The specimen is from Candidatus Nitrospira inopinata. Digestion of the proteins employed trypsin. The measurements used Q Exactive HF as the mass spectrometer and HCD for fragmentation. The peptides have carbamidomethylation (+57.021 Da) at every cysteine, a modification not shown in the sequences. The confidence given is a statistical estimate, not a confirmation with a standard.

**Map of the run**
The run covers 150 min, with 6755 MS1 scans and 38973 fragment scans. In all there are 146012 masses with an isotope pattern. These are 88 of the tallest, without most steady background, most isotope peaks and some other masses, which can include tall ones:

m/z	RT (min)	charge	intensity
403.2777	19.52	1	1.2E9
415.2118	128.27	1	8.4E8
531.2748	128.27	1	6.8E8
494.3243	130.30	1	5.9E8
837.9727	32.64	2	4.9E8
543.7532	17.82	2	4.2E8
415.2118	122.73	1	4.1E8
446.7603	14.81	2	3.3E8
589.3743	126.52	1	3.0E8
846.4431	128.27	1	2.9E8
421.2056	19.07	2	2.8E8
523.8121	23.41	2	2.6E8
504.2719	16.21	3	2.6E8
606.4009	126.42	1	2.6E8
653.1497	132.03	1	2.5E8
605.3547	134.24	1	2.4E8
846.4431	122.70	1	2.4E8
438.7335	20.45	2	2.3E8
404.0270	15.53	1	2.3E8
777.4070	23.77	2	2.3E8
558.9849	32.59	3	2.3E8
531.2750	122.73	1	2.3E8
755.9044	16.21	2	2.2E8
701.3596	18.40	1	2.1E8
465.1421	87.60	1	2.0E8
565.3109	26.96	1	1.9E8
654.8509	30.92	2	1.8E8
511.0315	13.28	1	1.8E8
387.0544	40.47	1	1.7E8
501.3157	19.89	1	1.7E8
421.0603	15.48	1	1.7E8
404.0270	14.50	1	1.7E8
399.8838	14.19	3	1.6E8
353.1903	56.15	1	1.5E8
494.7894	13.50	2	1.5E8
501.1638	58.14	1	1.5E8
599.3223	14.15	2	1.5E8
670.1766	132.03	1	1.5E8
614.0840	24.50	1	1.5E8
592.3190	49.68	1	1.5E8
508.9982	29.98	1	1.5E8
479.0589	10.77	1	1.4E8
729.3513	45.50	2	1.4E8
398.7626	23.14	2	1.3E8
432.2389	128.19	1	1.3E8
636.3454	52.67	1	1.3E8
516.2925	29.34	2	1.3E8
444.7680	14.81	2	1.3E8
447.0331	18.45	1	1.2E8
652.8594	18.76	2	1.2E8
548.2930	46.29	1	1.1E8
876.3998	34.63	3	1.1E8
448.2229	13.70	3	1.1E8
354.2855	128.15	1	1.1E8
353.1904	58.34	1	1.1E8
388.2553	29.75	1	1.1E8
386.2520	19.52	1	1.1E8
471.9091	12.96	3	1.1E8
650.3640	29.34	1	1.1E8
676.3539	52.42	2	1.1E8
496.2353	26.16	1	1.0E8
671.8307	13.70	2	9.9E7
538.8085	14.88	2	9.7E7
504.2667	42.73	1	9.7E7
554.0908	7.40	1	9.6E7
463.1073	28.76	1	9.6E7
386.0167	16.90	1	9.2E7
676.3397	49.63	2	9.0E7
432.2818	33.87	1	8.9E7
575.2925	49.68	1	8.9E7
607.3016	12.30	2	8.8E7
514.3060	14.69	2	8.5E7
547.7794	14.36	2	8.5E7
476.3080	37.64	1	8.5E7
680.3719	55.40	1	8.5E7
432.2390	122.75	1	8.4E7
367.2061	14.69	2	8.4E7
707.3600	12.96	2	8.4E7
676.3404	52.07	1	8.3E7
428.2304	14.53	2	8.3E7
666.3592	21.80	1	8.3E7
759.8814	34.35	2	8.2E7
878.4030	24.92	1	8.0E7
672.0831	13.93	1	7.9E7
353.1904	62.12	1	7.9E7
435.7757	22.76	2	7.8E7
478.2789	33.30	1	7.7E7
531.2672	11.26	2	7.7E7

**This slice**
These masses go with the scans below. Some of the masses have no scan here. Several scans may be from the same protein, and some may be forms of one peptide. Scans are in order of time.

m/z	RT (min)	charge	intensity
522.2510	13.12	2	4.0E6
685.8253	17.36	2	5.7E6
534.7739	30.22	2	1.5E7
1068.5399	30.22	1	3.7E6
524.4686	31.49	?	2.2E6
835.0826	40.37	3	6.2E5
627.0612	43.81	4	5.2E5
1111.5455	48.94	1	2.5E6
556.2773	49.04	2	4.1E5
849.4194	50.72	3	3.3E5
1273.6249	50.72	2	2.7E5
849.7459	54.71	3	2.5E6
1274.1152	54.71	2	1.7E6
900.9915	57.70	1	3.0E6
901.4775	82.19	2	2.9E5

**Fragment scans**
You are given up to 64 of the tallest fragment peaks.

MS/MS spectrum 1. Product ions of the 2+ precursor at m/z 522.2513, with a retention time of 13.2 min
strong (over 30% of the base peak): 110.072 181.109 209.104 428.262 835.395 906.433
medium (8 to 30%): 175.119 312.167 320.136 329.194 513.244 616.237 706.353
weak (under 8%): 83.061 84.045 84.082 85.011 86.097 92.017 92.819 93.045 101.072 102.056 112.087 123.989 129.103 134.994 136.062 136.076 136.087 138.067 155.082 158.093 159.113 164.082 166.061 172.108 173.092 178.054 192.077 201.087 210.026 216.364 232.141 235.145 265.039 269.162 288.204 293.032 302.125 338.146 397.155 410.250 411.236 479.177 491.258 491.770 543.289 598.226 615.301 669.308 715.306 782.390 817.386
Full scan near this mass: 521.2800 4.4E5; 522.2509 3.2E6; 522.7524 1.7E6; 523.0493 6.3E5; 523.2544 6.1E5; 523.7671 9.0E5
Candidates, best first:
#1 HAEYDVPGR [very strong, 99%]
Assignments: immonium H at 110.072 | b2 at 209.104 | y4 at 428.262 | y7 at 835.395 | y8 at 906.433 | a2 at 181.109 | y3 at 329.194 | b3-H2O at 320.136 | y6 at 706.353 | y3-NH3 at 312.167 | y1 at 175.119 | precursor-H2O(2+) at 513.244 | b5 at 616.237 | b3 at 338.146 | y5 at 543.289 | y7-H2O at 817.386 | immonium Y at 136.076 | b6 at 715.306 | y1-NH3 at 158.093 | int(AE) at 201.087 | immonium R-NH3 at 112.087 | int(PG) at 155.082 | b5-H2O at 598.226 | immonium E at 102.056 | immonium E-H2O at 84.045 | y2 at 232.141 | int(AE-CO) at 173.092 | y4-H2O at 410.250 | y4-NH3 at 411.236 | int(AEYD) at 479.177

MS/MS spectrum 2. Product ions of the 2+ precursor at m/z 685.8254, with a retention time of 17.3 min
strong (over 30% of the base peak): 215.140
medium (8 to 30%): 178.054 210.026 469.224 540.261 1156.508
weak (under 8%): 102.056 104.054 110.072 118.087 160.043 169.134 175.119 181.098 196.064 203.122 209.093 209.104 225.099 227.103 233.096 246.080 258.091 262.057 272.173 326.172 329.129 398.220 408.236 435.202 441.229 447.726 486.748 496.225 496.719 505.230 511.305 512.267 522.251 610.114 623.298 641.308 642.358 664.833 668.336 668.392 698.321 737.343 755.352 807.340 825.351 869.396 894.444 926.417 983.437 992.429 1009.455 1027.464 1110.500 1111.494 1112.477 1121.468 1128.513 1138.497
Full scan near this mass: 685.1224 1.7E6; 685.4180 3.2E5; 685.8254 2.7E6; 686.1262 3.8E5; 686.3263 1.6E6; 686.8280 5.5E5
Candidates, best first:
#1 MTVHATNNGTEPV [very strong, 99%]
Assignments: y2 at 215.140 | b11 at 1156.508 | b5 at 540.261 | b4 at 469.224 | immonium H at 110.072 | b11-H2O at 1138.497 | b10-H2O at 1009.455 | y1 at 118.087 | b6 at 641.308 | b9 at 926.417 | int(EP-H2O) at 209.093 | immonium M at 104.054 | b8 at 869.396 | a4 at 441.229 | immonium E at 102.056 | b10 at 1027.464 | b7 at 755.352 | a5 at 512.267 | a11 at 1128.513 | int(HA) at 209.104 | b6-H2O at 623.298 | b7-H2O at 737.343 | y3-H2O at 326.172 | b2 at 233.096 | b5-H2O at 522.251 | b10-H2O(2+) at 505.230 | b8(2+) at 435.202 | int(EP) at 227.103

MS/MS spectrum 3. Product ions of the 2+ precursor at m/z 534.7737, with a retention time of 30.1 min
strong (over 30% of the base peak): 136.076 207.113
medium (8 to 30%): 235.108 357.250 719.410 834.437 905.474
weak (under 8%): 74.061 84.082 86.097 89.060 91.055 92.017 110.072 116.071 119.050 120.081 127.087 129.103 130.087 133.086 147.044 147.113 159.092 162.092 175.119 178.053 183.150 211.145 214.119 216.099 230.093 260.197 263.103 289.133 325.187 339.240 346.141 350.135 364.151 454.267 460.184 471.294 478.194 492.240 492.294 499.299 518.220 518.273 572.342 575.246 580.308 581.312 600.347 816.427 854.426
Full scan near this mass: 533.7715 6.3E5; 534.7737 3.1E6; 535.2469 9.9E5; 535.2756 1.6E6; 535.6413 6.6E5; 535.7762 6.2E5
Candidates, best first:
#1 YADFTNPIK [very strong, 99%]
Assignments: immonium Y at 136.076 | a2 at 207.113 | y3 at 357.250 | y7 at 834.437 | b2 at 235.108 | y8 at 905.474 | y6 at 719.410 | y5 at 572.342 | y1 at 147.113 | immonium L/I at 86.097 | b3 at 350.135 | y4 at 471.294 | int(PI-CO) at 183.150 | immonium K-NH3 at 84.082 | immonium F at 120.081 | y1-H2O at 129.103 | int(PI) at 211.145 | y4-NH3 at 454.267 | y1-NH3 at 130.087 | int(DF) at 263.103 | y2 at 260.197 | int(NPI) at 325.187 | immonium T at 74.061 | int(TN) at 216.099 | int(DFTN) at 478.194 | y3-H2O at 339.240 | y7-H2O at 816.427 | int(DFT) at 364.151 | int(DFT-H2O) at 346.141

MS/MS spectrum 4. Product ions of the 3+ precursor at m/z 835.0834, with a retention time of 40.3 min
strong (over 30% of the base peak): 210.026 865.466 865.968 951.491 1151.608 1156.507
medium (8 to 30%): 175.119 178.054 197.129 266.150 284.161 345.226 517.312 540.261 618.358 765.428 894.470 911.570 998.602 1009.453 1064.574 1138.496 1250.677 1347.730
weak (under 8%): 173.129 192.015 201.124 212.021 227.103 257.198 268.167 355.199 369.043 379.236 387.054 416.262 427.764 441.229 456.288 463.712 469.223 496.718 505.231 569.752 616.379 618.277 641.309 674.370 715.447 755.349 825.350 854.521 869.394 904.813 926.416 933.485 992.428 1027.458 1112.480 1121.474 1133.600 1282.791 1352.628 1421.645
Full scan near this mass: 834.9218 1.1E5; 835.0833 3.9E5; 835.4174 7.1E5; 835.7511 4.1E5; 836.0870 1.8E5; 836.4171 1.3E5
Compared with scan 2, the neutral mass is about 1132.59 Da heavier. Recurring here: scan 2's b4, b5, b6, b7, b8, b9, b10 and b11. Shifted by that mass: scan 2's y1 to 1250.677 (y12 here), y2 to 1347.730 (y13 here).
Candidates, best first:
#1 MTVHATNNGTEPVSIGEFTTAGIR [very strong, 99%]
Assignments: y9 at 951.491 | y11 at 1151.608 | b11 at 1156.507 | y13 at 1347.730 | int(PVS-H2O) at 266.150 | y7 at 765.428 | y10 at 1064.574 | y8 at 894.470 | int(PVS) at 284.161 | y6 at 618.358 | y1 at 175.119 | int(PV) at 197.129 | b11-H2O at 1138.496 | b10-H2O at 1009.453 | b5 at 540.261 | y12 at 1250.677 | y5 at 517.312 | y3 at 345.226 | b9 at 926.416 | int(TV-CO) at 173.129 | y13(2+) at 674.370 | b4 at 469.223 | b8 at 869.394 | b10 at 1027.458 | y4 at 416.262 | b11-H2O(2+) at 569.752 | b10-H2O(2+) at 505.231 | b6 at 641.309 | b7 at 755.349 | b14-H2O at 1421.645 | b12-H2O(2+) at 618.277 | y9-H2O at 933.485 | int(EP) at 227.103 | b9(2+) at 463.712 | y11-H2O at 1133.600 | int(TV) at 201.124 | b13 at 1352.628 | a4 at 441.229

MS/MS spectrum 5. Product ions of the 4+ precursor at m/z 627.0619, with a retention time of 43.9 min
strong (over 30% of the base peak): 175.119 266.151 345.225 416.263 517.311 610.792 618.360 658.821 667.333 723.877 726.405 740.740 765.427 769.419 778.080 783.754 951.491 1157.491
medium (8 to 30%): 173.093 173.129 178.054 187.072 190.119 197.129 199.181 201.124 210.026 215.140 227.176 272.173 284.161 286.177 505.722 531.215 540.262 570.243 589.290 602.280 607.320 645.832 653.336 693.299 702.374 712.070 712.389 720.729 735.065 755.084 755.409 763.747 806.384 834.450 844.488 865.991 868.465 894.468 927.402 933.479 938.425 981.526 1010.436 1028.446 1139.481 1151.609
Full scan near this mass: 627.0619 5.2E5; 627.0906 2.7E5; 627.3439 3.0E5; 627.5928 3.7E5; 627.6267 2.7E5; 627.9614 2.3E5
Candidates, best first:
#1 MTVHATNN(deam)GTEPVSIGEFTTAGIR picked at isotope +1 [moderate, 75%]
#2 MTVHATN(deam)NGTEPVSIGEFTTAGIR picked at isotope +1 [very weak, 10%]
Assignments (best match): y9 at 951.491 | y6 at 618.360 | y5 at 517.311 | y7 at 765.427 | b11 at 1157.491 | int(PVS-H2O) at 266.151 | y4 at 416.263 | y1 at 175.119 | y3 at 345.225 | int(PVS) at 284.161 | y11 at 1151.609 | y8 at 894.468 | b11-H2O at 1139.481 | b10-H2O at 1010.436 | b9 at 927.402 | b11-H2O(2+) at 570.243 | b5 at 540.262 | y9-H2O at 933.479 | b10 at 1028.446 | b10-H2O(2+) at 505.722

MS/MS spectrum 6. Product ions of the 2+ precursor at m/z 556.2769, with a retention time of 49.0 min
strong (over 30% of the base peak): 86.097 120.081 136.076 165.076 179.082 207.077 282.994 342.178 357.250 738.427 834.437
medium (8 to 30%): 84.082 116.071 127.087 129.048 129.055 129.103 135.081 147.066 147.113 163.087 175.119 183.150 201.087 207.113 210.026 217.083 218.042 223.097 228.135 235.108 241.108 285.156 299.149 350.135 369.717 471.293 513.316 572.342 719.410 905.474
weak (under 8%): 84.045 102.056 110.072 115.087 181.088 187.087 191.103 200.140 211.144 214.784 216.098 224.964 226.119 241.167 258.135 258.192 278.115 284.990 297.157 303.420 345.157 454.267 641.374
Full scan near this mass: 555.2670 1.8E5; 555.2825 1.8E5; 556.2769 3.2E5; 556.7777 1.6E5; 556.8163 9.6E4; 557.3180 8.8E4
Relative to scan 3, this peptide measures about 43.01 Da heavier. The peaks in common include that scan's y1, y3, y4, y5, y6, y7 and y8. Shifted by that mass: scan 3's b2 to 278.115.
Candidates, best first:
#1 (carb)-YADFTNPIK [strong, 90%]
Assignments: immonium Y at 136.076 | a1 at 179.082 | immonium L/I at 86.097 | b1 at 207.077 | y3 at 357.250 | immonium F at 120.081 | y7 at 834.437 | y8 at 905.474 | y6 at 719.410 | immonium K-NH3 at 84.082 | y1 at 147.113 | y5 at 572.342 | int(PI-CO) at 183.150 | y1-H2O at 129.103 | y4 at 471.293 | int(PI) at 211.144 | int(TN) at 216.098 | y4-NH3 at 454.267 | b2 at 278.115

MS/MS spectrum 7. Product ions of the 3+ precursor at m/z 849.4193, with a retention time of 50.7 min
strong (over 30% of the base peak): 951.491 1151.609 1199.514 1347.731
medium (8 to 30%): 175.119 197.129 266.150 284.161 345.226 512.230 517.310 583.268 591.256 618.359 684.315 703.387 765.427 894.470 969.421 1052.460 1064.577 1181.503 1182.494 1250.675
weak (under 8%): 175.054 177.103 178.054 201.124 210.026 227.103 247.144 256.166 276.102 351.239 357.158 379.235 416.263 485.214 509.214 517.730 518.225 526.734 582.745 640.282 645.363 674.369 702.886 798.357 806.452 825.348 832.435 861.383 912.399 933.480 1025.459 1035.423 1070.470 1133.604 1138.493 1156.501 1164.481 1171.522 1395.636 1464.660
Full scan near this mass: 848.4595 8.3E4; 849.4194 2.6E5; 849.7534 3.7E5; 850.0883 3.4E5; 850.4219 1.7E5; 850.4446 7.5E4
Against scan 4, this peptide measures about 43.01 Da heavier. Shared peaks include that scan's y7, y8, y9, y10, y11, y12, y13 and y13(2+). Moved by the same mass: scan 4's b4 to 512.230, b5 to 583.268, b6 to 684.315, b7 to 798.357, b8 to 912.399.
Candidates, best first:
#1 (carb)-MTVHATNNGTEPVSIGEFTTAGIR [strong, 85%]
#2 none of these [very weak, 15%]
Assignments: y9 at 951.491 | y11 at 1151.609 | b11 at 1199.514 | y13 at 1347.731 | int(PVS-H2O) at 266.150 | y7 at 765.427 | y8 at 894.470 | y10 at 1064.577 | int(PVS) at 284.161 | y1 at 175.119 | y6 at 618.359 | b5 at 583.268 | b11-NH3 at 1182.494 | int(PV) at 197.129 | b4 at 512.230 | b11-H2O at 1181.503 | b10-H2O at 1052.460 | y5 at 517.310 | b6 at 684.315 | b9 at 969.421 | y3 at 345.226 | b11-H2O(2+) at 591.256 | y12 at 1250.675 | b7 at 798.357 | y13(2+) at 674.369 | b8 at 912.399 | b10 at 1070.470 | y4 at 416.263 | b1 at 175.054 | b14-H2O at 1464.660 | y9-H2O at 933.480 | b9(2+) at 485.214 | b2 at 276.102 | b13 at 1395.636 | b10-H2O(2+) at 526.734 | int(EP) at 227.103 | a11 at 1171.522 | int(TV) at 201.124 | y11-H2O at 1133.604 | b3-H2O at 357.158

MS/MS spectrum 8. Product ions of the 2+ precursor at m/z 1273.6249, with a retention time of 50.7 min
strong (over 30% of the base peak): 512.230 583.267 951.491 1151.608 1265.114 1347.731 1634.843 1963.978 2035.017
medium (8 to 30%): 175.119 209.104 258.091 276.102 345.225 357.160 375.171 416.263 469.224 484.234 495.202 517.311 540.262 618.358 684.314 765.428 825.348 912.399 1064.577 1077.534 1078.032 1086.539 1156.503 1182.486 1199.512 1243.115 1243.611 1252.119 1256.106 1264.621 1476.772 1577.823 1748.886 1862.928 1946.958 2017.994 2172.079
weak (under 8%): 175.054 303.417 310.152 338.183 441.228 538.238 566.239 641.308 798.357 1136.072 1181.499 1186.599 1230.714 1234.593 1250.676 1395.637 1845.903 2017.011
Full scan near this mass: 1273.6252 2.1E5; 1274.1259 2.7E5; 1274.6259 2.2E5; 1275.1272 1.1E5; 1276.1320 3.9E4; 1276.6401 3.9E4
Same neutral mass as scan 7, at another charge and at about the same time. The peaks in common include scan 7's y5, y6, y7, y9, y10, y11, y12 and y13.
Candidates, best first:
#1 (carb)-MTVHATNNGTEPVSIGEFTTAGIR [strong, 90%]
Assignments: y13 at 1347.731 | b4 at 512.230 | y19 at 1963.978 | y9 at 951.491 | y20 at 2035.017 | y11 at 1151.608 | b5 at 583.267 | precursor-NH3(2+) at 1265.114 | y16 at 1634.843 | y21(2+) at 1086.539 | y18 at 1862.928 | y21-NH3(2+) at 1078.032 | y17 at 1748.886 | y7 at 765.428 | b3-H2O at 357.160 | y14 at 1476.772 | b2 at 276.102 | y1 at 175.119 | int(HA) at 209.104 | b6 at 684.314 | b11 at 1199.512 | b3 at 375.171 | b2-H2O at 258.091 | y21-H2O(2+) at 1077.534 | y10 at 1064.577 | a4 at 484.234 | y3 at 345.225 | y20-NH3 at 2017.994 | y21 at 2172.079 | y15 at 1577.823 | y6 at 618.358 | y19-NH3 at 1946.958 | y5 at 517.311 | precursor-H2O(2+) at 1264.621 | b11-NH3 at 1182.486 | b8 at 912.399 | y4 at 416.263 | b7 at 798.357 | y18-NH3 at 1845.903 | b11-H2O at 1181.499 | y12 at 1250.676 | int(TVH) at 338.183 | y23(2+) at 1186.599 | b13 at 1395.637 | b1 at 175.054 | y20-H2O at 2017.011 | int(HAT) at 310.152 | y22(2+) at 1136.072

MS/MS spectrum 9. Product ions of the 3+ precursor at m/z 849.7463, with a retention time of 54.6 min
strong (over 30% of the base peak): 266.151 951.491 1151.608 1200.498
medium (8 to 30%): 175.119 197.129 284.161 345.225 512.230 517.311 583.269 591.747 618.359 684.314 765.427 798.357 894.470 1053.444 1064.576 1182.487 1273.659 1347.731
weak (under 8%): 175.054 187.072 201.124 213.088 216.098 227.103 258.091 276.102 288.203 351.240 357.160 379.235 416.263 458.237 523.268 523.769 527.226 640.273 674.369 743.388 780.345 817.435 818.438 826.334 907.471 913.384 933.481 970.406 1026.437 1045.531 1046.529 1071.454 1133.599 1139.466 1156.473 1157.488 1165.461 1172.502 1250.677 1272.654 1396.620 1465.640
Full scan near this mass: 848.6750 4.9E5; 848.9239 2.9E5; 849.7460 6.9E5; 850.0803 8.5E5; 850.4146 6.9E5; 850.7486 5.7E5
Candidates, best first:
#1 (fo)-M(ox)TVHATNNGTEPVSIGEFTTAGIR [very weak, 25%]
#2 M(ox)TVHAT(fo)NNGTEPVSIGEFTTAGIR [very weak, 15%]
#3 M(ox)T(fo)VHATNNGTEPVSIGEFTTAGIR [very weak, 15%]
#4 (fo)-MTVH(ox)ATNNGTEPVSIGEFTTAGIR [very weak, 5%]
#5 none of these [weak, 40%]
Positional isomers that this scan does not fully resolve.
Assignments (best match): y9 at 951.491 | y11 at 1151.608 | b11 at 1200.498 | int(PVS-H2O) at 266.151 | y7 at 765.427 | y13 at 1347.731 | y10 at 1064.576 | y8 at 894.470 | y6 at 618.359 | int(PVS) at 284.161 | int(PV) at 197.129 | y1 at 175.119 | b11-H2O at 1182.487 | y5 at 517.311 | b10-H2O at 1053.444 | b11-H2O(2+) at 591.747 | y3 at 345.225 | b8 at 913.384 | y4 at 416.263 | b14-H2O at 1465.640 | y12 at 1250.677 | y13(2+) at 674.369 | b9 at 970.406 | b10 at 1071.454 | y9-H2O at 933.481 | b13 at 1396.620 | int(TV) at 201.124 | b12-H2O(2+) at 640.273 | int(TN) at 216.098 | y11-H2O at 1133.599 | int(EP) at 227.103 | a11 at 1172.502 | int(GE) at 187.072 | y2 at 288.203 | b10-H2O(2+) at 527.226 | b2-CH4SO at 213.088

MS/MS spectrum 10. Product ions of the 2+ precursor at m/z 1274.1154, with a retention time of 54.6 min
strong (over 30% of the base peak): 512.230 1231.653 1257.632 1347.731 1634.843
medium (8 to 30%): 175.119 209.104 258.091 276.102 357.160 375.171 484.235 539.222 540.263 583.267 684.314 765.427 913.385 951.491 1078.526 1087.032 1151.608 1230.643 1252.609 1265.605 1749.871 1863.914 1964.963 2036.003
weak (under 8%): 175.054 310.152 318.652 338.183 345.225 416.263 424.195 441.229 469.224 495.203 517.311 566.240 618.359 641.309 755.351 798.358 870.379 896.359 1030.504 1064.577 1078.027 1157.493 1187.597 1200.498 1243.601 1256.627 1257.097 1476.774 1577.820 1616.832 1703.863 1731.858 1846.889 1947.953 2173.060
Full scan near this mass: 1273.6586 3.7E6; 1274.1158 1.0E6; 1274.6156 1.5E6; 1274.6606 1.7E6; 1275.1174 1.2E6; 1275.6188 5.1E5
Compared with scan 4, the neutral mass is about 43.99 Da heavier. The peaks in common include scan 4's y4, y5, y6, y7, y9, y10, y11 and y13. Moved by the same mass: that scan's b8 to 913.385, b11 to 1200.498.
Candidates, best first:
#1 (fo)-M(ox)TVHATNNGTEPVSIGEFTTAGIR [moderate, 65%]
#2 M(ox)T(fo)VHATNNGTEPVSIGEFTTAGIR [very weak, 25%]
Positional isomers that this scan does not fully resolve.
Assignments (best match): y16 at 1634.843 | y13 at 1347.731 | y9 at 951.491 | y11 at 1151.608 | y1 at 175.119 | b8 at 913.385 | precursor-NH3(2+) at 1265.605 | y7 at 765.427 | y21-NH3(2+) iso1 at 1078.526 | b4-H2O at 495.203 | y15 at 1577.820 | y14 at 1476.774 | y3 at 345.225 | y21-NH3(2+) at 1078.027 | y10 at 1064.577 | b11 at 1200.498 | y6 at 618.359 | y5 at 517.311 | y4 at 416.263 | y17-NH3 at 1731.858 | b8-NH3 at 896.359 | b5-H2O at 566.240 | y16-H2O at 1616.832 | int(HAT) at 310.152 | int(HATN) at 424.195 | int(TVH) at 338.183

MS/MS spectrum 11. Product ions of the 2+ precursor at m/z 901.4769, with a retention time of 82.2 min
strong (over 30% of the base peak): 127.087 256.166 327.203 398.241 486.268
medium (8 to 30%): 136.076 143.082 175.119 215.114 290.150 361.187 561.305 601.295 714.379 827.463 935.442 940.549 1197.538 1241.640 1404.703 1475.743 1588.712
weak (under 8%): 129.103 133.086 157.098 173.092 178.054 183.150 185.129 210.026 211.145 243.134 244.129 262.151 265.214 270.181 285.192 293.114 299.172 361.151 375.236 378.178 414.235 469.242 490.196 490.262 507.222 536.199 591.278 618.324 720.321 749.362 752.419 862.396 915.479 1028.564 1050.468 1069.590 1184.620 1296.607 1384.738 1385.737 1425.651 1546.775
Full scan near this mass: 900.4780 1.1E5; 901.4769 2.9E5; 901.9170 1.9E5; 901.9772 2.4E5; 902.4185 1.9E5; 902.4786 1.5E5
Candidates, best first:
#1 (carb)-VLAAYGDELLLDPVDR [strong, 90%]
Assignments: y4 at 486.268 | b3 at 327.203 | b2 at 256.166 | b4 at 398.241 | y11 at 1241.640 | y1 at 175.119 | y5 at 601.295 | y12 at 1404.703 | y6 at 714.379 | y7 at 827.463 | y2 at 290.150 | b1 at 143.082 | y13 at 1475.743 | immonium Y at 136.076 | y8 at 940.549 | b5 at 561.305 | y9 at 1069.590 | y10 at 1184.620 | b6 at 618.324 | int(LA) at 185.129 | b8 at 862.396 | y4-NH3 at 469.242 | y14 at 1546.775 | int(EL) at 243.134

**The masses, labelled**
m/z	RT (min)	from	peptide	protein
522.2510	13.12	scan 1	HAEYDVPGR	amoB
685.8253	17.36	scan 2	MTVHATNNGTEPV	amoB
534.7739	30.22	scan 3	YADFTNPIK	amoB
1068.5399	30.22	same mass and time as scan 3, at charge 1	YADFTNPIK	amoB
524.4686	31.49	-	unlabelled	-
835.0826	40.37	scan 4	MTVHATNNGTEPVSIGEFTTAGIR	amoB
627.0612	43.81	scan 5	MTVHATNN(deam)GTEPVSIGEFTTAGIR picked at isotope +1 (uncertain)	amoB
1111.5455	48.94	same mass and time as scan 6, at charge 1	(carb)-YADFTNPIK	amoB
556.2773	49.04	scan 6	(carb)-YADFTNPIK	amoB
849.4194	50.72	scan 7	(carb)-MTVHATNNGTEPVSIGEFTTAGIR	amoB
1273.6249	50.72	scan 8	(carb)-MTVHATNNGTEPVSIGEFTTAGIR	amoB
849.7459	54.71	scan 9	(fo)-M(ox)TVHATNNGTEPVSIGEFTTAGIR (only a guess)	amoB, if the peptide is right
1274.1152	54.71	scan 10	(fo)-M(ox)TVHATNNGTEPVSIGEFTTAGIR (site uncertain)	amoB
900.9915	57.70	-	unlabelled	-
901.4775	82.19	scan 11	(carb)-VLAAYGDELLLDPVDR	amoB

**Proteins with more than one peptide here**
- Scans 1, 2, 3, 4, 5, 6, 7, 8, 10 and 11: 5 peptides of Ammonia monooxygenase, subunit B (amoB, A0A0S4KWM9, Candidatus Nitrospira). These scans cover residues 164-172, 219-234, 288-296 and 300-323 of its 419 residues. Scan 9 may belong here too.